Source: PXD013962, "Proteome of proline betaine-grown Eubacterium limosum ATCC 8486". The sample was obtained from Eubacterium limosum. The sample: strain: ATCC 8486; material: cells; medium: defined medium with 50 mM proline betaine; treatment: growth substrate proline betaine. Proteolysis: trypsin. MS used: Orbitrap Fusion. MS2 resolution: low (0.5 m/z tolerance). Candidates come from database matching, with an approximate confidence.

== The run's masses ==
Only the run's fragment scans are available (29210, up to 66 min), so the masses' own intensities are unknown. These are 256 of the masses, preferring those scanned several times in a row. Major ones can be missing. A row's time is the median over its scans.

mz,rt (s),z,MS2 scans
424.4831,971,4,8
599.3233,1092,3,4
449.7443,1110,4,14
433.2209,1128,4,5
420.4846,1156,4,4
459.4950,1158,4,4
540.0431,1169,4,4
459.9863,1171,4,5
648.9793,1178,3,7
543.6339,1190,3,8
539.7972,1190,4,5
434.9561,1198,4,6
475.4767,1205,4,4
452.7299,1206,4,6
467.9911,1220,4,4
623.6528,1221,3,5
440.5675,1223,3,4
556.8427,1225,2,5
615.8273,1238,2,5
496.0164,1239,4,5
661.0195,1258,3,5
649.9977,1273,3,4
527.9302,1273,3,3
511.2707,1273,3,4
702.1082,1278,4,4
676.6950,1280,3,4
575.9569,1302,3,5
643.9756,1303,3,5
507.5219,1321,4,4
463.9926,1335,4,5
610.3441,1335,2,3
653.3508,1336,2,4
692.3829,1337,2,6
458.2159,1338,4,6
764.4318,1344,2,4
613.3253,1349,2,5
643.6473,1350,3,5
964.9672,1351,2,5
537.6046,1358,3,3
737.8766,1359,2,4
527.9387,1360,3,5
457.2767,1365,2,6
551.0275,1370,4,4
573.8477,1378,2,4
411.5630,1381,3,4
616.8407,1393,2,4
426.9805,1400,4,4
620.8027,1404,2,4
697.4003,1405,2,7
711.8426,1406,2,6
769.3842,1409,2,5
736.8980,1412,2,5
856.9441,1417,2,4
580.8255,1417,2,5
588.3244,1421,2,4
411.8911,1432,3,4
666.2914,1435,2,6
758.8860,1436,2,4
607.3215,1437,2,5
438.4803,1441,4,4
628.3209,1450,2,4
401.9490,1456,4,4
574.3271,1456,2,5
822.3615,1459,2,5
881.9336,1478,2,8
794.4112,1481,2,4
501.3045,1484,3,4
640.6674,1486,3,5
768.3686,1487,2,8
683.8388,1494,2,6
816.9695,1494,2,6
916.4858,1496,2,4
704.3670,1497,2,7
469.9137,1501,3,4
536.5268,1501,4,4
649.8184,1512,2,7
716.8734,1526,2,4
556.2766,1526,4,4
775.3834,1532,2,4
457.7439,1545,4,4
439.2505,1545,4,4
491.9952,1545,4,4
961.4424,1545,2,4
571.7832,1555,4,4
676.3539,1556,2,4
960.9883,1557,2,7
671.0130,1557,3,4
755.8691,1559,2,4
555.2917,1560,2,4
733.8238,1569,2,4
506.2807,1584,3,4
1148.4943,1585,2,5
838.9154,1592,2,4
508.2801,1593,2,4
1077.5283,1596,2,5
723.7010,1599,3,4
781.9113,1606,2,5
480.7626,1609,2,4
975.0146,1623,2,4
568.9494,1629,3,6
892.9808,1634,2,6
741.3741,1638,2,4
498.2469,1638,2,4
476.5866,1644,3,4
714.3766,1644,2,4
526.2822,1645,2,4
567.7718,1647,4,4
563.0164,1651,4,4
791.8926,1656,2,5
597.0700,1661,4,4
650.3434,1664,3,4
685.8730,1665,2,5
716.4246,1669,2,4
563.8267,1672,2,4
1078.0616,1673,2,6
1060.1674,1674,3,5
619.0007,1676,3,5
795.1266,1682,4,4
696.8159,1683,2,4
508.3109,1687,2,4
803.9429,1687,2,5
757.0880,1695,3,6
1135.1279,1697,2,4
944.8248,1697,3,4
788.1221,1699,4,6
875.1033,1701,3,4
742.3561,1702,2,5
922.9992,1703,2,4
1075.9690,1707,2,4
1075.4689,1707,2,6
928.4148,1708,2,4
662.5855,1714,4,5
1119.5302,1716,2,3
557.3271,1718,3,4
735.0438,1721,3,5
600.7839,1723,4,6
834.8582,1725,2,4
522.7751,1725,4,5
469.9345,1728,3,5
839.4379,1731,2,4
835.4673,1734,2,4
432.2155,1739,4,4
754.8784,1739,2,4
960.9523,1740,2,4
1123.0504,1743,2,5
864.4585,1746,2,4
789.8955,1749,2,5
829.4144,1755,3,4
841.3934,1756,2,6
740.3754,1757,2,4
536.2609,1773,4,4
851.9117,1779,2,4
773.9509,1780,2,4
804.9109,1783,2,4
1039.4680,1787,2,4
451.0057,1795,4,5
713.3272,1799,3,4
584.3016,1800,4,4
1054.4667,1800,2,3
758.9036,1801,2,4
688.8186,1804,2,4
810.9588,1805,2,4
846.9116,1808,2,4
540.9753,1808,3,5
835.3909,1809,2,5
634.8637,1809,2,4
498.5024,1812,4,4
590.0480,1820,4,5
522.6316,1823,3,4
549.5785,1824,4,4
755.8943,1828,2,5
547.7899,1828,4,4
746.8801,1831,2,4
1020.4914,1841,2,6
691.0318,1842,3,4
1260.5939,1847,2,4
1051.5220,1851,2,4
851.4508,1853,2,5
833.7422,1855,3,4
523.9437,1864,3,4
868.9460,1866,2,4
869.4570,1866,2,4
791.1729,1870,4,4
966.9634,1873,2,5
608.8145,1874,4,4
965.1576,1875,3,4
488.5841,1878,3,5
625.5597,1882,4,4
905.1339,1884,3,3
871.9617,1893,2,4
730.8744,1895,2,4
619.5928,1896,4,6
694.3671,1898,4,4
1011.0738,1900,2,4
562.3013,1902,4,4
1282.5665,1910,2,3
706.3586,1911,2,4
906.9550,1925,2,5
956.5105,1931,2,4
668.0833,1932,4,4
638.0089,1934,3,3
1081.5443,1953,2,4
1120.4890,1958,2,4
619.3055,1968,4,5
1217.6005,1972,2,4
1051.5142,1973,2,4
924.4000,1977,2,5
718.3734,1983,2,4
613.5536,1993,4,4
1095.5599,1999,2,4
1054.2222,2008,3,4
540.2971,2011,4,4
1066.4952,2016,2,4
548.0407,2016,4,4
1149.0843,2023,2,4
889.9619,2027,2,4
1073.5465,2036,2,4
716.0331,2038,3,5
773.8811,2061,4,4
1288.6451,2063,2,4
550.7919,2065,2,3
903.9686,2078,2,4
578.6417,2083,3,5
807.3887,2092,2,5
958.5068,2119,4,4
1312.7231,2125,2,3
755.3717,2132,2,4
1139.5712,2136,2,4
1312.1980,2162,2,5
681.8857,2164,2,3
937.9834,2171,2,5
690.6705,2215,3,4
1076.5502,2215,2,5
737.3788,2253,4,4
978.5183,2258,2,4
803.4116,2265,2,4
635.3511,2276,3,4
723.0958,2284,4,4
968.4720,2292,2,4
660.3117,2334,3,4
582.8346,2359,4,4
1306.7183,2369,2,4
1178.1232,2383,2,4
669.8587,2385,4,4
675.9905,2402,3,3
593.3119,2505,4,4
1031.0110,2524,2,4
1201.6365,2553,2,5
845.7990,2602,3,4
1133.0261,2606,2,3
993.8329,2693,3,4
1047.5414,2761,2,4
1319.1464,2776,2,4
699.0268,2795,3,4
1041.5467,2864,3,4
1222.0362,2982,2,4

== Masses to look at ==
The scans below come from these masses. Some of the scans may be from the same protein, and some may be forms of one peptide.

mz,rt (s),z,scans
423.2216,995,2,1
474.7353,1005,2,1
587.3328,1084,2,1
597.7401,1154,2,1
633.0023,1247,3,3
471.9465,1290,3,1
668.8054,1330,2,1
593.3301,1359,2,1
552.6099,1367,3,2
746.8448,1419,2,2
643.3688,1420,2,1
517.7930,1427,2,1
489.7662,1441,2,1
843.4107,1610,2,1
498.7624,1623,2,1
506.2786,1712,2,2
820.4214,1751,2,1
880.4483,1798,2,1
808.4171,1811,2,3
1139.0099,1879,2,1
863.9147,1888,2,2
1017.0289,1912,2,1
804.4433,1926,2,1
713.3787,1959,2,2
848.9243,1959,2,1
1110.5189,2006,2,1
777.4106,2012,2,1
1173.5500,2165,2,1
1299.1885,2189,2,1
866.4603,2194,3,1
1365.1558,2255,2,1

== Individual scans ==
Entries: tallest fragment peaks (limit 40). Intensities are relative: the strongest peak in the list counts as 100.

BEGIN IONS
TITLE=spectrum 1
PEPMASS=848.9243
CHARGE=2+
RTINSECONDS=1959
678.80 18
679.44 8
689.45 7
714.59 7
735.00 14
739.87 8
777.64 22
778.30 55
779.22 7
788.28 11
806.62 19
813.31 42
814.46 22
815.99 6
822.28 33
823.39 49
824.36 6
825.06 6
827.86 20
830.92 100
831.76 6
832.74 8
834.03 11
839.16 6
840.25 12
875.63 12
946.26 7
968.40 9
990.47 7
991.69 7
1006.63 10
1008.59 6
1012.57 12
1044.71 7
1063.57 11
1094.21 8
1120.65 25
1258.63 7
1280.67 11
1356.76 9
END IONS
Interpreted peaks: {"689.45": "y6", "875.63": "y8 +SV", "1006.63": "y9 +M", "1063.57": "y10 +G", "1120.65": "y11 +G", "1280.67": "y12 +C[Carbamidomethyl]", "714.59": "y13^2+ +F", "822.28": "b8", "1008.59": "b10 +SV", "990.47": "b10-H2O", "840.25": "p-H2O^2+"}
Best match: IGVFC[Carbamidomethyl]GGMSVDLSQVK
Chance of being right: 99%
From: Lipoprotein (B2M23_14800, A0AAC9QVY1)

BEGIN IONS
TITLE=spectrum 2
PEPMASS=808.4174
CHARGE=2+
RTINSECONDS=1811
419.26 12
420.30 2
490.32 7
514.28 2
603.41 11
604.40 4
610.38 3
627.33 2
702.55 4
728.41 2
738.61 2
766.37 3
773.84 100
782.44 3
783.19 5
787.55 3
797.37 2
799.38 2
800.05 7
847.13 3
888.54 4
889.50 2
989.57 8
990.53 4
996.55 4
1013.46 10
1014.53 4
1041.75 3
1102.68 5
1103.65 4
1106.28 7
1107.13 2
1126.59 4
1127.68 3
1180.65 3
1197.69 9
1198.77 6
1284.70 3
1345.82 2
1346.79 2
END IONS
Interpreted peaks: {"419.26": "y4", "490.32": "y5 +A", "603.41": "y6 +L", "702.55": "y7 +V", "888.54": "y9 +DA", "989.57": "y10 +T", "1102.68": "y11 +L", "514.28": "b5", "627.33": "b6 +L", "728.41": "b7 +T", "1013.46": "b10 +DAV", "1126.59": "b11 +L", "1197.69": "b12 +A", "1284.70": "b13 +S", "610.38": "b6-NH3", "996.55": "b10-NH3", "1180.65": "b12-NH3", "799.38": "p-H2O^2+", "420.30": "y4 13C", "604.40": "y6 13C", "889.50": "y9 13C", "990.53": "y10 13C", "1014.53": "b10 13C", "1103.65": "y11 13C", "1127.68": "b11 13C", "1198.77": "b12 13C"}
Best match: GNVNELTDAVLASANK
Chance of being right: 99%
From: ABC transporter substrate-binding protein (B2M23_19660, A0AAC9W4Z1)

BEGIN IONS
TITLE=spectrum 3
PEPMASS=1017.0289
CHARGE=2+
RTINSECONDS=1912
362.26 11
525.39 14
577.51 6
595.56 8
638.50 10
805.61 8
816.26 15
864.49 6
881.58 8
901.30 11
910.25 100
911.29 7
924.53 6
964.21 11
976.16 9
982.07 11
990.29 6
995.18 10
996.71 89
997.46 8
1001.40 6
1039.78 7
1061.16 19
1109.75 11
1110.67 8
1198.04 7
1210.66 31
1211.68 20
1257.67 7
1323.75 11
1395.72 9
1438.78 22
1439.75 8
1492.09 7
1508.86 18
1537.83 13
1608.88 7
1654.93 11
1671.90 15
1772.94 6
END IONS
Interpreted peaks: {"362.26": "y3 +TNK", "525.39": "y4 +Y", "638.50": "y5 +L", "881.58": "y7 +NE", "1109.75": "y9 +NN", "1210.66": "y10 +T", "1323.75": "y11 +I", "1438.78": "y12 +D", "1537.83": "y13 +V", "1608.88": "y14 +A", "910.25": "y16^2+ +PI", "595.56": "b6", "924.53": "b9 +DIT", "1395.72": "b13", "1508.86": "b14 +L", "1671.90": "b15 +Y", "1772.94": "b16 +T", "864.49": "y7-NH3", "901.30": "y16-H2O^2+", "577.51": "b6-H2O", "805.61": "b8-H2O", "1654.93": "b15-NH3", "1110.67": "y9 13C", "1211.68": "y10 13C", "1439.75": "y12 13C"}
Best match: TLPIAVDITNNNELYTNK
Chance of being right: 99%
From: ABC transporter substrate-binding protein (B2M23_19660, A0AAC9W4Z1)

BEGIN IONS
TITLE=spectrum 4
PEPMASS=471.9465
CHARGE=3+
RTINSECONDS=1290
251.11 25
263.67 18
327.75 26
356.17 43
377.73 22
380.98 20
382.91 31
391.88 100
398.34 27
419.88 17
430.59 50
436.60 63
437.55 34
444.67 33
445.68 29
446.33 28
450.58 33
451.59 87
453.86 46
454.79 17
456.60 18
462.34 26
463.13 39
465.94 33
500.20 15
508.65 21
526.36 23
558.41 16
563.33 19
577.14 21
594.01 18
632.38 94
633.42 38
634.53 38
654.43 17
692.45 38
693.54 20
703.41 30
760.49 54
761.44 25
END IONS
Interpreted peaks: {"632.38": "y6", "703.41": "y7 +A", "760.49": "y8 +G", "380.98": "y8^2+", "444.67": "y9^2+ +Q", "594.01": "y12^2+ +AVQ", "398.34": "b4", "526.36": "b5 +Q", "263.67": "b5^2+", "654.43": "b6 +Q", "327.75": "b6^2+", "356.17": "b7^2+ +G", "391.88": "b8^2+ +A", "558.41": "y11^2+ or y5-NH3", "465.94": "p-H2O^3+", "633.42": "y6 13C", "761.44": "y8 13C"}
Best match: KVAVQQGAGMVVVK
Chance of being right: 99%
From: ABC transporter substrate-binding protein (B2M23_19660, A0AAC9W4Z1)

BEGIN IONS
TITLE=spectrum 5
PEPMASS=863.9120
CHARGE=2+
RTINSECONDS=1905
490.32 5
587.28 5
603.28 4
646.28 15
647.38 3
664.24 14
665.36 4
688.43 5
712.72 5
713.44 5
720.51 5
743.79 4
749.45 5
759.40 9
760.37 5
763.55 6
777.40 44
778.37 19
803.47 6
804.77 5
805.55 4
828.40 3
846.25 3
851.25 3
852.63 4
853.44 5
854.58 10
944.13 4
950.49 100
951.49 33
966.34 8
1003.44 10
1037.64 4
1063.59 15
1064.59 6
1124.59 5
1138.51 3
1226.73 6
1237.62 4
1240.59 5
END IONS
Interpreted peaks: {"490.32": "y4", "603.28": "y5 +I", "853.44": "y7 +SY", "950.49": "y8 +P", "1063.59": "y9 +I", "1226.73": "y10 +Y", "664.24": "b5", "777.40": "b6 +I", "1124.59": "b9 +PSY", "1237.62": "b10 +I", "646.28": "b5-H2O", "759.40": "b6-H2O", "647.38": "b5-H2O 13C", "665.36": "b5 13C", "778.37": "b6 13C", "951.49": "y8 13C", "1064.59": "y9 13C"}
Best match: EIEEYIPSYIEEGR
Chance of being right: 90%
From: ABC transporter substrate-binding protein (B2M23_19660, A0AAC9W4Z1)

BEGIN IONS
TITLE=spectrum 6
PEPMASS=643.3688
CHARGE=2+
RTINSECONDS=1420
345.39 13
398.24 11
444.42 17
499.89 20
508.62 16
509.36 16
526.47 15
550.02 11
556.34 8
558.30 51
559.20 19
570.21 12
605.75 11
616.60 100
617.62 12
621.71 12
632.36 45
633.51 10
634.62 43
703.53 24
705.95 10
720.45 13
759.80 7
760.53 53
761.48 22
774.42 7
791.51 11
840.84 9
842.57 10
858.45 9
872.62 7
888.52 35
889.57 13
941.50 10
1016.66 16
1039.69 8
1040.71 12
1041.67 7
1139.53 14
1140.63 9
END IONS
Against scan 4, this peptide measures about 128.09 Da lighter. Shared peaks include scan 4's y6, y7 and y8. Moved by the same mass: that scan's b5 to 398.24 (b4 here), b6 to 526.47 (b5 here).
Interpreted peaks: {"345.39": "y3 +VVK", "444.42": "y4 +V", "632.36": "y6 +GM", "703.53": "y7 +A", "760.53": "y8 +G", "888.52": "y9 +Q", "1016.66": "y10 +Q", "558.30": "y11^2+ +V", "398.24": "b4", "526.47": "b5 +Q", "842.57": "b9", "941.50": "b10 +V", "1040.71": "b11 +V", "1139.53": "b12 +V", "509.36": "b5-NH3", "634.62": "p-H2O^2+", "633.51": "y6 13C", "761.48": "y8 13C", "889.57": "y9 13C", "1041.67": "b11 13C", "1140.63": "b12 13C"}
Best match: VAVQQGAGMVVVK
Chance of being right: 99%
From: ABC transporter substrate-binding protein (B2M23_19660, A0AAC9W4Z1)

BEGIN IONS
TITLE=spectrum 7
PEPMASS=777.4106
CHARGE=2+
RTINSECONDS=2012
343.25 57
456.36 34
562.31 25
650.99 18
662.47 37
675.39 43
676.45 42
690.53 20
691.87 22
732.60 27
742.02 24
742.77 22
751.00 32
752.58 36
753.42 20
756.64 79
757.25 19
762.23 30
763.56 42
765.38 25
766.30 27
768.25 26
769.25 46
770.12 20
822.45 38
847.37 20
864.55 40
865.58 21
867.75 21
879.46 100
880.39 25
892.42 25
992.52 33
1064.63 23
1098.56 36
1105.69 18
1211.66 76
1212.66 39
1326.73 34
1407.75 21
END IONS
Interpreted peaks: {"456.36": "y4", "676.45": "y6 +GY", "763.56": "y7 +S", "864.55": "y8 +T", "1064.63": "y10 +SI", "1211.66": "y11 +F", "1326.73": "y12 +D", "690.53": "b6", "1098.56": "b10", "1407.75": "b13 +LPV", "343.25": "y3 or b3", "768.25": "p-H2O^2+", "865.58": "y8 13C", "1212.66": "y11 13C"}
Best match: NIDFSITSGYLPVK
Chance of being right: 99%
From: ABC transporter substrate-binding protein (B2M23_19660, A0AAC9W4Z1)

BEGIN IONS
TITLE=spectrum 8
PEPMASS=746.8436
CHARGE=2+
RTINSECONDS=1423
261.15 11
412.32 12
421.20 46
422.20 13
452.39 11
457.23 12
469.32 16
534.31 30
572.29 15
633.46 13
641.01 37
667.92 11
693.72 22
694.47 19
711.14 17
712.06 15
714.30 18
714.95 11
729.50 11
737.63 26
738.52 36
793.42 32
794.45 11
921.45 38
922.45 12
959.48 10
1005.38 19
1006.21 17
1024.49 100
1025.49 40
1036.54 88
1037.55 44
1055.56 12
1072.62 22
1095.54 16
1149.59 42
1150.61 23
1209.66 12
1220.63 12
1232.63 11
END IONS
Interpreted peaks: {"261.15": "y3 +GGK", "421.20": "y4 +C[Carbamidomethyl]", "534.31": "y5 +I", "633.46": "y6 +V", "793.42": "y7 +C[Carbamidomethyl]", "921.45": "y8 +Q", "1036.54": "y9 +D", "1149.59": "y10 +L", "1220.63": "y11 +A", "667.92": "y12^2+ +N", "457.23": "b5", "572.29": "b6 +D", "959.48": "b9 +QC[Carbamidomethyl]V", "1072.62": "b10 +I", "1232.63": "b11 +C[Carbamidomethyl]", "1055.56": "b10-NH3", "422.20": "y4 13C", "794.45": "y7 13C", "922.45": "y8 13C", "1037.55": "y9 13C", "1150.61": "y10 13C"}
Best match: TGNALDQC[Carbamidomethyl]VIC[Carbamidomethyl]GGK
Chance of being right: 90%
From: Lipoprotein (B2M23_14800, A0AAC9QVY1)

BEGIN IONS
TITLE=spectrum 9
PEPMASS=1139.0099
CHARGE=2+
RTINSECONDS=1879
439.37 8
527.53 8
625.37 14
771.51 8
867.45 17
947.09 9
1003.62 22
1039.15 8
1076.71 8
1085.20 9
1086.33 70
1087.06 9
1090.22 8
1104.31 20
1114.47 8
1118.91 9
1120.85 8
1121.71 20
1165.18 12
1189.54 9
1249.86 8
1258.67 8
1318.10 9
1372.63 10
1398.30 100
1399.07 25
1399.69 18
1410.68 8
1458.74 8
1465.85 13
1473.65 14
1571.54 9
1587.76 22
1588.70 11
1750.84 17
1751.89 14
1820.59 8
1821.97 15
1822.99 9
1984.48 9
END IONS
Interpreted peaks: {"439.37": "y3 +YEK", "625.37": "y4 +W", "867.45": "y6 +NQ", "1372.63": "y10", "1473.65": "y11 +T", "1587.76": "y12 +N", "1750.84": "y13 +Y", "1821.97": "y14 +A", "947.09": "y15^2+ +A", "1003.62": "y16^2+ +I", "1039.15": "y17^2+ +A", "527.53": "b6", "1410.68": "b13", "1588.70": "y12 13C", "1751.89": "y13 13C", "1822.99": "y14 13C"}
Best match: EAAIAAYNTDENFNQWYEK
Chance of being right: 99%
From: ABC transporter substrate-binding protein (B2M23_19660, A0AAC9W4Z1)

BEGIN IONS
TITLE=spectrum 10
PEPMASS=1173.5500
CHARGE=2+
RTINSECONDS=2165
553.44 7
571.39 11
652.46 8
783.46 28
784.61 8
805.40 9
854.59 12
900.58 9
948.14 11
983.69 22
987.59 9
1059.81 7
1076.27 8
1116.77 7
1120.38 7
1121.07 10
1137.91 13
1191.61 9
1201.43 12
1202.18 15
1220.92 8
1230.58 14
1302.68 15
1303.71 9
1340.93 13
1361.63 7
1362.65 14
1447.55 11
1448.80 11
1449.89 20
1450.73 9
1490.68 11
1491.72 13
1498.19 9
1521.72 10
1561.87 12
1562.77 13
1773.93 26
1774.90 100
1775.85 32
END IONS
Interpreted peaks: {"652.46": "y5", "1230.58": "y11", "1448.80": "y13 +FA", "1561.87": "y14 +I", "1773.93": "y16 +PD", "571.39": "b6", "783.46": "b8 +PD", "553.44": "b6-H2O", "784.61": "b8 13C", "1562.77": "y14 13C"}
Best match: VGADEVPDIFAGYADTAYQVDK via the M+2 peak
Chance of being right: 35%
Also possible: VGADEVPDIFAGYADTAYQ[Deamidated]VDK via the M+1 peak 25%; another sequence or form 40%
From: ABC transporter substrate-binding protein (B2M23_19660, A0AAC9W4Z1), if the peptide is right

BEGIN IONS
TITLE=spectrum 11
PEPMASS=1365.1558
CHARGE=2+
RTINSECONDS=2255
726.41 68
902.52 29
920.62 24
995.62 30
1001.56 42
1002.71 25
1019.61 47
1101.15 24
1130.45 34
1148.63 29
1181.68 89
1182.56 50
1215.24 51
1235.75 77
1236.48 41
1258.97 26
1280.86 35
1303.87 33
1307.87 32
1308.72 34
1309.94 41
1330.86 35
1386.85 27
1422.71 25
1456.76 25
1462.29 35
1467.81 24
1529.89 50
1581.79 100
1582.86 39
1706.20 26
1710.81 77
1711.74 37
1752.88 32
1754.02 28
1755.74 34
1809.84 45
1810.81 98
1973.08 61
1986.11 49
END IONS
Interpreted peaks: {"726.41": "y6", "995.62": "y9 +GLV", "1181.68": "y11 +DA", "1280.86": "y12 +V", "1581.79": "y15 +N[Deamidated]GE", "1710.81": "y16 +E", "1809.84": "y17 +V", "1973.08": "y18 +Y", "1307.87": "y24^2+", "920.62": "b8", "1019.61": "b9 +V", "1148.63": "b10 +E", "902.52": "b8-H2O", "1001.56": "b9-H2O", "1002.71": "b9-H2O 13C", "1182.56": "y11 13C", "1582.86": "y15 13C", "1711.74": "y16 13C"}
Best match: DVTQVLTYVEN[Deamidated]GEVDAGLVYETDAK
Chance of being right: 50%
Also possible: another sequence or form 50%
From: Molybdate ABC transporter substrate-binding protein (modA, A0ABT5UMA7), if the peptide is right

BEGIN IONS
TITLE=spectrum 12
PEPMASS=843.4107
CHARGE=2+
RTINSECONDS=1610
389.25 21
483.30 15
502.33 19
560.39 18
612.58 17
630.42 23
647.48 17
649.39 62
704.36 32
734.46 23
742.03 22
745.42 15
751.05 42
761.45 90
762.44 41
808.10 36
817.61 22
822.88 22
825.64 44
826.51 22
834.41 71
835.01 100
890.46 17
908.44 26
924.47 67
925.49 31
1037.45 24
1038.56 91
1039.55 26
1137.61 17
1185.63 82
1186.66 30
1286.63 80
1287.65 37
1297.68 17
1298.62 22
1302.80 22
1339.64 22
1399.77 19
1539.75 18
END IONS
Interpreted peaks: {"560.39": "y5", "647.48": "y6 +S", "704.36": "y7 +G", "761.45": "y8 +G", "924.47": "y9 +Y", "1038.56": "y10 +N", "1185.63": "y11 +F", "1286.63": "y12 +T", "1399.77": "y13 +L", "751.05": "y14^2+ +T", "1039.55": "b10", "1298.62": "b13 +SGD", "1539.75": "b15 +LQ", "742.03": "y14-H2O^2+", "483.30": "b5-H2O", "630.42": "b6-H2O", "745.42": "b7-NH3", "908.44": "b8-NH3", "734.46": "a7", "834.41": "p-H2O^2+", "1186.66": "y11 13C", "1287.65": "y12 13C"}
Best match: GQTLTFNYGGSGDLQK
Chance of being right: 99%
From: Molybdate ABC transporter substrate-binding protein (modA, A0ABT5UMA7)

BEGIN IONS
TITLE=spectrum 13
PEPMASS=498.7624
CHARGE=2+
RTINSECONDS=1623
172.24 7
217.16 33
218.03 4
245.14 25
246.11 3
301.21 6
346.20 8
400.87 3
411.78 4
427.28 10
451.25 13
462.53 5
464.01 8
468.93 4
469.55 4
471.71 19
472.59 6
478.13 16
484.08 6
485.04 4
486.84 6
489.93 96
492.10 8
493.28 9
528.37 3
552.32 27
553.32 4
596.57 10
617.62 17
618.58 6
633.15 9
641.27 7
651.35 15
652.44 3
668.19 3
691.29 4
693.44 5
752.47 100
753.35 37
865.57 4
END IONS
Interpreted peaks: {"451.25": "y3 +FER", "552.32": "y4 +T", "651.35": "y5 +V", "752.47": "y6 +T", "865.57": "y7 +I", "245.14": "b2 +MI", "346.20": "b3 +T", "693.44": "b6 +VTF", "427.28": "b4-H2O", "528.37": "b5-H2O", "217.16": "a2", "489.93": "p-H2O^2+", "553.32": "y4 13C", "652.44": "y5 13C", "753.35": "y6 13C"}
Best match: MITVTFER
Chance of being right: 99%
From: Ribosomal processing cysteine protease Prp (B2M23_15525, A0AAC9QW73)

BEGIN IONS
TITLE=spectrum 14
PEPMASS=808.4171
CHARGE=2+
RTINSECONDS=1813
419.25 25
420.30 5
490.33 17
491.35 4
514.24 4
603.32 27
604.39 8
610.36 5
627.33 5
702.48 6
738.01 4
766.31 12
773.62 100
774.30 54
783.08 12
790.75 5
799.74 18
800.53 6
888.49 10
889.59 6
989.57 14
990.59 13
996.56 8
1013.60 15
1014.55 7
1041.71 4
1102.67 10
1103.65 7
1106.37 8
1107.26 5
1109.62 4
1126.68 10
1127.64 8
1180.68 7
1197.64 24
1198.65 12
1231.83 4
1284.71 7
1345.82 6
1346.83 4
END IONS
Same precursor as scan 2 and at about the same time. The peaks in common include scan 2's b13, y4, y5, y6, y7, y9, y10 and y11.
Interpreted peaks: {"419.25": "y4", "490.33": "y5 +A", "603.32": "y6 +L", "702.48": "y7 +V", "773.62": "y8 +A", "888.49": "y9 +D", "989.57": "y10 +T", "1102.67": "y11 +L", "1231.83": "y12 +E", "1345.82": "y13 +N", "514.24": "b5", "627.33": "b6 +L", "1013.60": "b10", "1126.68": "b11 +L", "1197.64": "b12 +A", "1284.71": "b13 +S", "610.36": "b6-NH3", "996.56": "b10-NH3", "1109.62": "b11-NH3", "1180.68": "b12-NH3", "799.74": "p-H2O^2+", "420.30": "y4 13C", "491.35": "y5 13C", "604.39": "y6 13C", "889.59": "y9 13C", "1014.55": "b10 13C", "1103.65": "y11 13C", "1127.64": "b11 13C", "1198.65": "b12 13C", "1346.83": "y13 13C"}
Best match: GNVNELTDAVLASANK
Chance of being right: 99%
From: ABC transporter substrate-binding protein (B2M23_19660, A0AAC9W4Z1)

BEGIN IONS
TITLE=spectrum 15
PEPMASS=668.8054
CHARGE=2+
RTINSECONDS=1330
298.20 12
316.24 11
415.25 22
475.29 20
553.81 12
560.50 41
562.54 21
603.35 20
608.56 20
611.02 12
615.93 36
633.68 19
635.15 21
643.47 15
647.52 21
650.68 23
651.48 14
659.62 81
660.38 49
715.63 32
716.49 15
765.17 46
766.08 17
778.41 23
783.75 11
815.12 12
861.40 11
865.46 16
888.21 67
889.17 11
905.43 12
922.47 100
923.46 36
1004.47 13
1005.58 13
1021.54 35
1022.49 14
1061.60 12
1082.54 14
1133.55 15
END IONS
Interpreted peaks: {"778.41": "y7", "865.46": "y8 +S", "922.47": "y9 +G", "1021.54": "y10 +V", "316.24": "b3 +N[Deamidated]SI", "415.25": "b4 +V", "905.43": "b9", "1004.47": "b10 +V", "1133.55": "b11 +E", "298.20": "b3-H2O", "659.62": "p-H2O^2+", "923.46": "y9 13C", "1022.49": "y10 13C"}
Best match: N[Deamidated]SIVGSGC[Carbamidomethyl]EVEGK
Chance of being right: 98%
From: Glucose-1-phosphate adenylyltransferase subunit GlgD (glgD, A0AAC9QTD6)

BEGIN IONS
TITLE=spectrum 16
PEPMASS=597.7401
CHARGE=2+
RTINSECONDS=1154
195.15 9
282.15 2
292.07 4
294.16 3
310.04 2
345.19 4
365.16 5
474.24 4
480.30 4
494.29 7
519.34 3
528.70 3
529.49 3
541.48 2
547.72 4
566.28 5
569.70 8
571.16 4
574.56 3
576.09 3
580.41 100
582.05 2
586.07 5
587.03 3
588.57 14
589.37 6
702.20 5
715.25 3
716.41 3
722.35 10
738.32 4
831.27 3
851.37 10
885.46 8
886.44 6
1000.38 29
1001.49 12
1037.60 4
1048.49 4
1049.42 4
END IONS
Interpreted peaks: {"480.30": "y4", "738.32": "y6 +EE", "885.46": "y7 +F", "1000.38": "y8 +D", "569.70": "y9^2+ +H", "195.15": "b2 +GH", "310.04": "b3 +D", "715.25": "b6 +FEE", "1048.49": "b9 +SMD", "292.07": "b3-H2O", "282.15": "a3", "588.57": "p-H2O^2+", "886.44": "y7 13C", "1001.49": "y8 13C"}
Best match: GHDFEESMDK
Chance of being right: 99%
From: Lipoprotein (B2M23_14800, A0AAC9QVY1)

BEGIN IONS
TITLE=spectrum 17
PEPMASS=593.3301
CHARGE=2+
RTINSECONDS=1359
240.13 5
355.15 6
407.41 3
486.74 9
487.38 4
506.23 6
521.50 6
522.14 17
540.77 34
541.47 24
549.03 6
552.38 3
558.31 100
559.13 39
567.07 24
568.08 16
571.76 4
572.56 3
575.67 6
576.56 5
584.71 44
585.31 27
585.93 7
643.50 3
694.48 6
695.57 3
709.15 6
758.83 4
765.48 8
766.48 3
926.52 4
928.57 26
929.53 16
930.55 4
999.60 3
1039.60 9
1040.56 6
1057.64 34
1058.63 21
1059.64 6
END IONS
Interpreted peaks: {"407.41": "y3 +FLK", "506.23": "y4 +V", "694.48": "y6 +ST", "765.48": "y7 +A", "928.57": "y8 +Y", "1057.64": "y9 +E", "926.52": "b8", "1039.60": "b9 +L", "240.13": "b2-H2O", "584.71": "p-H2O^2+", "585.31": "p-NH3^2+", "695.57": "y6 13C", "766.48": "y7 13C", "929.53": "y8 13C", "1058.63": "y9 13C"}
Best match: KEYASTVFLK
Chance of being right: 99%
From: ABC transporter substrate-binding protein (B2M23_19660, A0AAC9W4Z1)

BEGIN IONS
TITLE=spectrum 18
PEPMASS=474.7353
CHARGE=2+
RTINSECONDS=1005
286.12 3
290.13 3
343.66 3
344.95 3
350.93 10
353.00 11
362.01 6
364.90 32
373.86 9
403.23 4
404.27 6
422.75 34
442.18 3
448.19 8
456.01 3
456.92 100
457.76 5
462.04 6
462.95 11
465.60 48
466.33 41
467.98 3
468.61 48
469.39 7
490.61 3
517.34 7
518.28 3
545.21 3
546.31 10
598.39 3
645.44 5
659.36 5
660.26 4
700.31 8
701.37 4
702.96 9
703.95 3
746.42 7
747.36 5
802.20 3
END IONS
Interpreted peaks: {"404.27": "y4", "645.44": "y6 +QL", "746.42": "y7 +T", "373.86": "y7^2+", "545.21": "b5", "364.90": "y7-H2O^2+", "286.12": "b3-H2O", "465.60": "p-H2O^2+"}
Best match: DSTQLDAAK
Chance of being right: 99%
From: Molybdate ABC transporter substrate-binding protein (modA, A0ABT5UMA7)

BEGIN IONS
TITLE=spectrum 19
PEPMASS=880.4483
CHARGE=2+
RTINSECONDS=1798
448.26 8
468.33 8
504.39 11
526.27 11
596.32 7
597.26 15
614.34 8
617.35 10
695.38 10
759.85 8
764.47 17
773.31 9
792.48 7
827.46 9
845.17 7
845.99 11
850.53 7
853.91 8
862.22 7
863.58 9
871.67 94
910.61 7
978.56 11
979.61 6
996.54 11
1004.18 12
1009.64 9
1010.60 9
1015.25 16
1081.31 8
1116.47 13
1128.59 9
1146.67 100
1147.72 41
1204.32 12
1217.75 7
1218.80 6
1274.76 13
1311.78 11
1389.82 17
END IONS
Interpreted peaks: {"504.39": "y5", "617.35": "y6 +I", "764.47": "y7 +F", "863.58": "y8 +V", "978.56": "y9 +D", "1146.67": "y11 +PA", "1217.75": "y12 +A", "1274.76": "y13 +G", "1389.82": "y14 +N[Deamidated]", "695.38": "y14^2+", "759.85": "y15^2+ +E", "614.34": "b6", "996.54": "b10", "1128.59": "y11-H2O", "468.33": "b4-H2O", "526.27": "b5-NH3", "596.32": "b6-H2O", "597.26": "b6-NH3", "871.67": "p-H2O^2+", "1147.72": "y11 13C", "1218.80": "y12 13C"}
Best match: QIEN[Deamidated]GAPADVFISAAQK
Chance of being right: 98%
From: Molybdate ABC transporter substrate-binding protein (modA, A0ABT5UMA7)

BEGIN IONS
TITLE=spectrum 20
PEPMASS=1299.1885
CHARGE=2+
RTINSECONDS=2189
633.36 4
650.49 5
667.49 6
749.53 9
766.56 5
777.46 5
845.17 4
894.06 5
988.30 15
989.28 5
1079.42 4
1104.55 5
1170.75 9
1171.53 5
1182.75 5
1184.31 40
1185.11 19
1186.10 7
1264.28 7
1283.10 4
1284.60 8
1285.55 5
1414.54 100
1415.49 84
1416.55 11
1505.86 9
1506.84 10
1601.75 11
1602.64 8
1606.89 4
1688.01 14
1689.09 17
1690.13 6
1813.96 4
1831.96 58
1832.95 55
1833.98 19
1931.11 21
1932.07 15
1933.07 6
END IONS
Interpreted peaks: {"777.46": "y7", "1831.96": "y17", "1931.11": "y18 +V", "1079.42": "y20^2+ +LI", "667.49": "b6", "766.56": "b7 +V", "1505.86": "b14", "1813.96": "y17-H2O", "650.49": "b6-NH3", "749.53": "b7-NH3", "1506.84": "b14 13C", "1832.95": "y17 13C"}
Best match: NNLVLIVPQGNTEITTIEDLGTDK
Chance of being right: 90%
From: Molybdate ABC transporter substrate-binding protein (modA, A0ABT5UMA7)

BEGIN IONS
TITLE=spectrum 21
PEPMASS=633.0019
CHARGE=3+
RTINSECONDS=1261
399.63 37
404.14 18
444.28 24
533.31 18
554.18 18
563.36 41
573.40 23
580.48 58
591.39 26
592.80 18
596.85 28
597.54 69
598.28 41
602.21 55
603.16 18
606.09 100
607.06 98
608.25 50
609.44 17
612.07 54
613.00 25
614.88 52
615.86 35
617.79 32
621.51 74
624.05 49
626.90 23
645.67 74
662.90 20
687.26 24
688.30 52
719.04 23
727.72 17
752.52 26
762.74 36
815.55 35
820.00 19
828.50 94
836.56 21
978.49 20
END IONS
Interpreted peaks: {"444.28": "y4", "573.40": "y5 +E", "815.55": "y7 +QN", "978.49": "y8 +Y", "645.67": "y11^2+ +PTL", "828.50": "y14^2+ +DNH", "606.09": "b10^2+", "662.90": "b11^2+ +N", "727.72": "b12^2+ +E", "762.74": "b13^2+ +A", "596.85": "y10^2+ or b10-H2O^2+", "687.26": "y6 or b6-H2O"}
Best match: IKDNHPTLYQNEAVVR
Chance of being right: 99%
From: Glucose-1-phosphate adenylyltransferase subunit GlgD (glgD, A0AAC9QTD6)

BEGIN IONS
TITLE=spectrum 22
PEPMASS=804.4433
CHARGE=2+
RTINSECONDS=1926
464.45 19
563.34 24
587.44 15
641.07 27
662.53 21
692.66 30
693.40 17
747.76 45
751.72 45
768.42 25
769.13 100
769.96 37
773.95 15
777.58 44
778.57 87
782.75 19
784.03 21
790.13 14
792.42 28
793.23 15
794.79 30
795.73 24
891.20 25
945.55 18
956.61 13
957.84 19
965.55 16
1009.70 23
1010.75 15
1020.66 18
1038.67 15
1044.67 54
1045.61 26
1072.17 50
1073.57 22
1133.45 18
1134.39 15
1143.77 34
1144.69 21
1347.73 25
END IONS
Interpreted peaks: no assignments
Best match: unidentified

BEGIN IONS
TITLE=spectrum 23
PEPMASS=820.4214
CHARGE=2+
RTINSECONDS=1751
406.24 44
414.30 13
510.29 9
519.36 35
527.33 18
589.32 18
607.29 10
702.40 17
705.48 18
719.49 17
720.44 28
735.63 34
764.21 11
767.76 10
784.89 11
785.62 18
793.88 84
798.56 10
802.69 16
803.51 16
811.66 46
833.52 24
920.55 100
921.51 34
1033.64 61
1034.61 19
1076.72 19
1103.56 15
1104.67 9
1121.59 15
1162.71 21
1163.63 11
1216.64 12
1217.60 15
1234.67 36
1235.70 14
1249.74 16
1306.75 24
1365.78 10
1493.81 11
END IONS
Interpreted peaks: {"406.24": "y3 +MQK", "519.36": "y4 +I", "719.49": "y6 +SI", "833.52": "y7 +N", "920.55": "y8 +S", "1033.64": "y9 +I", "1162.71": "y10 +E", "1249.74": "y11 +S", "1306.75": "y12 +G", "735.63": "y13^2+ +Y", "764.21": "y14^2+ +G", "607.29": "b6", "720.44": "b7 +I", "1121.59": "b11", "1234.67": "b12 +I", "1365.78": "b13 +M", "1493.81": "b14 +Q", "589.32": "b6-H2O", "702.40": "b7-H2O", "1103.56": "b11-H2O", "1216.64": "b12-H2O", "1217.60": "b12-NH3", "811.66": "p-H2O^2+", "1034.61": "y9 13C", "1104.67": "b11-H2O 13C", "1163.63": "y10 13C", "1235.70": "b12 13C"}
Best match: IGYGSEISNSIIMQK
Chance of being right: 99%
From: Glucose-1-phosphate adenylyltransferase subunit GlgD (glgD, A0AAC9QTD6)

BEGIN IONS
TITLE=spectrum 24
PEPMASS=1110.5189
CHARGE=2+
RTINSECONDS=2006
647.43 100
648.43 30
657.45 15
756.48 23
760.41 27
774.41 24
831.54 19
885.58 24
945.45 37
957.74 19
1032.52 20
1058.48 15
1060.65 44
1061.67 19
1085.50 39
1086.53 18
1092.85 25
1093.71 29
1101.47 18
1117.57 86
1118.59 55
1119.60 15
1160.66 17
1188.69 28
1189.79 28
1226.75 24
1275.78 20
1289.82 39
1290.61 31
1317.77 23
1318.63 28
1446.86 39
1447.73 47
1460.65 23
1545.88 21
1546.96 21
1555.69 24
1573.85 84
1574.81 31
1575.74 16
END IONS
Interpreted peaks: {"647.43": "y6", "760.41": "y7 +I", "831.54": "y8 +A", "945.45": "y9 +N", "1060.65": "y10 +D", "1117.57": "y11 +G", "1188.69": "y12 +A", "1317.77": "y13 +E", "1446.86": "y14 +E", "1545.88": "y15 +V", "774.41": "b7", "1032.52": "b9 +EE", "1160.66": "b11 +AG", "1275.78": "b12 +D", "1460.65": "b14 +NA", "1573.85": "b15 +I", "657.45": "b6-H2O", "756.48": "b7-H2O", "885.58": "b8-H2O", "1085.50": "b10-H2O", "1555.69": "b15-H2O", "1101.47": "p-H2O^2+", "648.43": "y6 13C", "1061.67": "y10 13C", "1086.53": "b10-H2O 13C", "1118.59": "y11 13C", "1546.96": "y15 13C", "1574.81": "b15 13C"}
Best match: EMLETAVEEAGDNAISDNLAK
Chance of being right: 99%
From: ABC transporter substrate-binding protein (B2M23_19660, A0AAC9W4Z1)

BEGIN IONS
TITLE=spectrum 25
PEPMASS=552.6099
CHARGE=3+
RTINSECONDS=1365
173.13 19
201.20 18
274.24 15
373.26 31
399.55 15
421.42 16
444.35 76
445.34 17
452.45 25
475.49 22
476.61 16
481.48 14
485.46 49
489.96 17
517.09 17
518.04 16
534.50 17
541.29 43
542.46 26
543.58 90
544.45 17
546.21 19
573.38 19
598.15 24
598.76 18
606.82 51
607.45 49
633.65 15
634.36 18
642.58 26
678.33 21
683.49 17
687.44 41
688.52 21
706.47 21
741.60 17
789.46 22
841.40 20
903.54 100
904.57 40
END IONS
Compared with scan 21, the neutral mass is about 241.18 Da lighter. The peaks in common include scan 21's y4 and y5. Moved by the same mass, divided by the ion's charge: that scan's b10^2+ to 485.46 (b8^2+ here), b12^2+ to 606.82 (b10^2+ here), b13^2+ to 642.58 (b11^2+ here).
Interpreted peaks: {"274.24": "y2 +VR", "373.26": "y3 +V", "444.35": "y4 +A", "573.38": "y5 +E", "687.44": "y6 +N", "489.96": "y8^2+ +YQ", "546.21": "y9^2+ +L", "678.33": "b6", "841.40": "b7 +Y", "421.42": "b7^2+", "485.46": "b8^2+ +Q", "606.82": "b10^2+ +NE", "642.58": "b11^2+ +A", "741.60": "b13^2+ +VV", "445.34": "y4 13C", "688.52": "y6 13C"}
Best match: DNHPTLYQNEAVVR
Chance of being right: 99%
From: Glucose-1-phosphate adenylyltransferase subunit GlgD (glgD, A0AAC9QTD6)

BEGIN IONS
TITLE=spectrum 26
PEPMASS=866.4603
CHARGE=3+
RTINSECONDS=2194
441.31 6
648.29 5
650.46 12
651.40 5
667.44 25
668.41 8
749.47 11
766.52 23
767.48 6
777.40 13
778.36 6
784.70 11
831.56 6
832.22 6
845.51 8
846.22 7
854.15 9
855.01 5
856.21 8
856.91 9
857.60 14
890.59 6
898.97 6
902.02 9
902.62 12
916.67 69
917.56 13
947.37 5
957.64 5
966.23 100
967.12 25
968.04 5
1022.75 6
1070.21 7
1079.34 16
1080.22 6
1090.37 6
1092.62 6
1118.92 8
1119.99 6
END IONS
The same neutral mass as scan 20, in a different charge state and at about the same time. Shared peaks include scan 20's b6, b7, y7 and y20^2+.
Interpreted peaks: {"648.29": "y6", "777.40": "y7 +E", "890.59": "y8 +I", "1092.62": "y10 +TT", "916.67": "y17^2+", "966.23": "y18^2+ +V", "1022.75": "y19^2+ +I", "1079.34": "y20^2+ +L", "441.31": "b4", "667.44": "b6 +LI", "766.52": "b7 +V", "1070.21": "y20-H2O^2+", "650.46": "b6-NH3", "749.47": "b7-NH3", "902.02": "b17-H2O^2+", "845.51": "b8-H2O or b16-H2O^2+", "651.40": "b6-NH3 13C", "668.41": "b6 13C", "767.48": "b7 13C", "778.36": "y7 13C"}
Best match: NNLVLIVPQGNTEITTIEDLGTDK
Chance of being right: 90%
From: Molybdate ABC transporter substrate-binding protein (modA, A0ABT5UMA7)

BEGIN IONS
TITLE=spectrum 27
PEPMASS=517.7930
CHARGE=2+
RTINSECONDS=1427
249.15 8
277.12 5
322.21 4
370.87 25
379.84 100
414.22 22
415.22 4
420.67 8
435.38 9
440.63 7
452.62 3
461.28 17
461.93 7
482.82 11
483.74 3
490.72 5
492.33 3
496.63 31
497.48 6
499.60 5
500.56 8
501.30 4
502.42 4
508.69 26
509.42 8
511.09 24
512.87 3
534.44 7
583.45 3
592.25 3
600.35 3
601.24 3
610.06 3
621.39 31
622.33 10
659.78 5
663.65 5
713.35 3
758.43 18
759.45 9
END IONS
Interpreted peaks: {"322.21": "y2 +FR", "435.38": "y3 +L", "534.44": "y4 +V", "621.39": "y5 +S", "758.43": "y6 +H", "379.84": "y6^2+", "461.28": "y7^2+ +Y", "277.12": "b2 +IY", "414.22": "b3 +H", "501.30": "b4 +S", "600.35": "b5 +V", "713.35": "b6 +L", "370.87": "y6-H2O^2+", "249.15": "a2", "508.69": "p-H2O^2+", "415.22": "b3 13C", "622.33": "y5 13C", "759.45": "y6 13C"}
Best match: IYHSVLFR
Chance of being right: 99%
From: Glucose-1-phosphate adenylyltransferase subunit GlgD (glgD, A0AAC9QTD6)

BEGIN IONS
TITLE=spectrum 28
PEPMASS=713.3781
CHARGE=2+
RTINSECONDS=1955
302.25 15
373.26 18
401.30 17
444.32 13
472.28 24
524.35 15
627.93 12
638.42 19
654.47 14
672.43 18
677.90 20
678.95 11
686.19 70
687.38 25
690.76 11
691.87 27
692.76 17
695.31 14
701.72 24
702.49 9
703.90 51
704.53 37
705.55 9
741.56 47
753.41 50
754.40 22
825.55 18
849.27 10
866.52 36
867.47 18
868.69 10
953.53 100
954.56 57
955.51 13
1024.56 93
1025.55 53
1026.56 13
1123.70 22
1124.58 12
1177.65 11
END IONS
Interpreted peaks: {"524.35": "y4", "638.42": "y5 +N", "753.41": "y6 +D", "866.52": "y7 +L", "953.53": "y8 +S", "1024.56": "y9 +A", "1123.70": "y10 +V", "627.93": "y11^2+ +M", "302.25": "b3 +LGM", "401.30": "b4 +V", "472.28": "b5 +A", "672.43": "b7 +SL", "1177.65": "b11", "654.47": "b7-H2O", "373.26": "a4", "444.32": "a5", "703.90": "p-H2O^2+", "754.40": "y6 13C", "867.47": "y7 13C", "954.56": "y8 13C", "1025.55": "y9 13C", "1124.58": "y10 13C"}
Best match: LGMVASLDNYLTK via the M+1 peak
Chance of being right: 99%
From: ABC transporter substrate-binding protein (B2M23_19660, A0AAC9W4Z1)

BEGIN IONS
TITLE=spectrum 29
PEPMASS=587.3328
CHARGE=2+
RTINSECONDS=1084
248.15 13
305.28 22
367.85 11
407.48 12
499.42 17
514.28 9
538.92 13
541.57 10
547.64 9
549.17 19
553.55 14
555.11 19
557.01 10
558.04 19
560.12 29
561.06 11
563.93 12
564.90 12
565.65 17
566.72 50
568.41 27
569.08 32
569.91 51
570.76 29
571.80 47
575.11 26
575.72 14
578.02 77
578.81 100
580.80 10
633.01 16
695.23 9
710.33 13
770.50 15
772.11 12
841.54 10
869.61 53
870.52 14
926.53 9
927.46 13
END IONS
Interpreted peaks: {"248.15": "y2 +TK", "305.28": "y3 +G", "499.42": "b4", "770.50": "b7 +ASL", "869.61": "b8 +V", "926.53": "b9 +G", "578.81": "p-H2O^2+", "870.52": "b8 13C"}
Best match: IRDNASLVGTK
Chance of being right: 99%
From: Glucose-1-phosphate adenylyltransferase subunit GlgD (glgD, A0AAC9QTD6)

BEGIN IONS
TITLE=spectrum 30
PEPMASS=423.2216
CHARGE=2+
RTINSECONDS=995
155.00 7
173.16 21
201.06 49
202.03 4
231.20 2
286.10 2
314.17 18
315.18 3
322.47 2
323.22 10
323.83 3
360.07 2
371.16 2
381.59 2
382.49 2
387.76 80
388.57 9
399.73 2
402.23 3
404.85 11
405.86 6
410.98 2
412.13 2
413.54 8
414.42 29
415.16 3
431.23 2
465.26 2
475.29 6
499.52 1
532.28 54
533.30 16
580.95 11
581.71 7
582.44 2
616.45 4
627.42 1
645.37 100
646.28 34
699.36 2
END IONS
Interpreted peaks: {"475.29": "y4", "532.28": "y5 +G", "645.37": "y6 +I", "323.22": "y6^2+", "387.76": "y7^2+ +E", "201.06": "b2 +AE", "314.17": "b3 +I", "371.16": "b4 +G", "699.36": "b7 +N[Deamidated]NV", "173.16": "a2", "414.42": "p-H2O^2+", "533.30": "y5 13C", "646.28": "y6 13C"}
Best match: AEIGN[Deamidated]NVK
Chance of being right: 85%
Also possible: AEIGNN[Deamidated]VK 10%
From: Glucose-1-phosphate adenylyltransferase subunit GlgD (glgD, A0AAC9QTD6)

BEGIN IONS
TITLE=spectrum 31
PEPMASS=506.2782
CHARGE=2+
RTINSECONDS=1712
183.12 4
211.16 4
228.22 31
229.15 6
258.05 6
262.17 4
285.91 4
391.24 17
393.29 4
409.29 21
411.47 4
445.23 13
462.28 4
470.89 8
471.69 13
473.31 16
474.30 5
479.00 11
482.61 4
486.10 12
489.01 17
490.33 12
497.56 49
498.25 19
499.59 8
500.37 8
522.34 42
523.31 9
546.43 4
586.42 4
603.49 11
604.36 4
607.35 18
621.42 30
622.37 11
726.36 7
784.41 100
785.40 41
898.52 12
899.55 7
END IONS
Interpreted peaks: {"262.17": "y2 +DK", "409.29": "y3 +F", "522.34": "y4 +I", "621.42": "y5 +V", "784.41": "y6 +Y", "898.52": "y7 +N", "228.22": "b2 +LN", "391.24": "b3 +Y", "490.33": "b4 +V", "603.49": "b5 +I", "211.16": "b2-NH3", "473.31": "b4-NH3", "586.42": "b5-NH3", "462.28": "a4", "497.56": "p-H2O^2+", "474.30": "b4-NH3 13C", "523.31": "y4 13C", "622.37": "y5 13C", "785.40": "y6 13C", "899.55": "y7 13C"}
Best match: LNYVIFDK
Chance of being right: 99%
From: Glucose-1-phosphate adenylyltransferase subunit GlgD (glgD, A0AAC9QTD6)

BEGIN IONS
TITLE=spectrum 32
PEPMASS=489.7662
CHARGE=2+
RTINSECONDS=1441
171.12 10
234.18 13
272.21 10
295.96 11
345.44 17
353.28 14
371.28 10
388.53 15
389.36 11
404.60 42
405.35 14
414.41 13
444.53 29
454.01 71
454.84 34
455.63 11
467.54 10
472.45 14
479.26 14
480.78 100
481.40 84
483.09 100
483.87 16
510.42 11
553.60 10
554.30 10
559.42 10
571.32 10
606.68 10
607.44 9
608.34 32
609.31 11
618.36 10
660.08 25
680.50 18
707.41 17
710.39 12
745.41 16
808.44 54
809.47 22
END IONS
Interpreted peaks: {"479.26": "y4", "608.34": "y5 +E", "707.41": "y6 +V", "808.44": "y7 +T", "404.60": "y7^2+", "171.12": "b2 +GI", "272.21": "b3 +T", "371.28": "b4 +V", "571.32": "b6 +EA", "353.28": "b4-H2O", "480.78": "p-H2O^2+", "609.31": "y5 13C", "809.47": "y7 13C"}
Best match: GITVEAFNK
Chance of being right: 99%
From: ABC transporter substrate-binding protein (B2M23_19660, A0AAC9W4Z1)

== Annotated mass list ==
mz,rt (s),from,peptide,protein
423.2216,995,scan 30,AEIGN[Deamidated]NVK (site uncertain),glgD
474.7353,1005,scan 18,DSTQLDAAK,modA
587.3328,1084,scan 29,IRDNASLVGTK,glgD
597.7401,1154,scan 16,GHDFEESMDK,Lipoprotein (A0AAC9QVY1)
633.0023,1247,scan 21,IKDNHPTLYQNEAVVR,glgD
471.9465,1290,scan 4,KVAVQQGAGMVVVK,ABC transporter substrate-binding protein (A0AAC9W4Z1)
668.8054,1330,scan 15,N[Deamidated]SIVGSGC[Carbamidomethyl]EVEGK,glgD
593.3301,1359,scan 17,KEYASTVFLK,ABC transporter substrate-binding protein (A0AAC9W4Z1)
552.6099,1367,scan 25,DNHPTLYQNEAVVR,glgD
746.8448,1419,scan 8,TGNALDQC[Carbamidomethyl]VIC[Carbamidomethyl]GGK,Lipoprotein (A0AAC9QVY1)
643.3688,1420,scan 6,VAVQQGAGMVVVK,ABC transporter substrate-binding protein (A0AAC9W4Z1)
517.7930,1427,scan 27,IYHSVLFR,glgD
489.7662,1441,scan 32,GITVEAFNK,ABC transporter substrate-binding protein (A0AAC9W4Z1)
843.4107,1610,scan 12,GQTLTFNYGGSGDLQK,modA
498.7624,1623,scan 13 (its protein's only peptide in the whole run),MITVTFER,Ribosomal processing cysteine protease Prp (A0AAC9QW73) (rests on one peptide)
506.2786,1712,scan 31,LNYVIFDK,glgD
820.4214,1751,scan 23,IGYGSEISNSIIMQK,glgD
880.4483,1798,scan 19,QIEN[Deamidated]GAPADVFISAAQK,modA
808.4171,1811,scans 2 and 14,GNVNELTDAVLASANK,ABC transporter substrate-binding protein (A0AAC9W4Z1)
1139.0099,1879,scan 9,EAAIAAYNTDENFNQWYEK,ABC transporter substrate-binding protein (A0AAC9W4Z1)
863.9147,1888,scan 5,EIEEYIPSYIEEGR,ABC transporter substrate-binding protein (A0AAC9W4Z1)
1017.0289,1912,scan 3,TLPIAVDITNNNELYTNK,ABC transporter substrate-binding protein (A0AAC9W4Z1)
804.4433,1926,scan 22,unassigned,-
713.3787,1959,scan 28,LGMVASLDNYLTK via the M+1 peak,ABC transporter substrate-binding protein (A0AAC9W4Z1)
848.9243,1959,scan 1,IGVFC[Carbamidomethyl]GGMSVDLSQVK,Lipoprotein (A0AAC9QVY1)
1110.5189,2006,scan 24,EMLETAVEEAGDNAISDNLAK,ABC transporter substrate-binding protein (A0AAC9W4Z1)
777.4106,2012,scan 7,NIDFSITSGYLPVK,ABC transporter substrate-binding protein (A0AAC9W4Z1)
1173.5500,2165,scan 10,VGADEVPDIFAGYADTAYQVDK via the M+2 peak (only a guess),"ABC transporter substrate-binding protein (A0AAC9W4Z1), if the peptide is right"
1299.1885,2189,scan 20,NNLVLIVPQGNTEITTIEDLGTDK,modA
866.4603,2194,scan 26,NNLVLIVPQGNTEITTIEDLGTDK,modA
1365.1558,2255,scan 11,DVTQVLTYVEN[Deamidated]GEVDAGLVYETDAK (uncertain),"modA, if the peptide is right"

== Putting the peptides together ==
- Scans 1, 8 and 16: 3 peptides of Lipoprotein (B2M23_14800, A0AAC9QVY1). These scans cover residues 29-52 and 66-81 of its 173 residues.
- Scans 2, 3, 4, 5, 6, 7, 9, 14, 17, 24, 28 and 32: 11 peptides of ABC transporter substrate-binding protein (B2M23_19660, A0AAC9W4Z1). These scans cover residues 77-101, 125-137, 139-152, 326-339, 344-353, 361-374, 381-419 and 457-475 of its 485 residues. Scan 10 may belong here too.
- Scans 12, 18, 19, 20 and 26: 4 peptides of Molybdate ABC transporter substrate-binding protein (modA, A0ABT5UMA7). These scans cover residues 65-97, 119-142 and 235-243 of its 266 residues. Scan 11 may belong here too.
- Scans 15, 21, 23, 25, 27, 29, 30 and 31: 8 peptides of Glucose-1-phosphate adenylyltransferase subunit GlgD (glgD, A0AAC9QTD6). These scans cover residues 274-310, 314-344 and 348-358 of its 370 residues.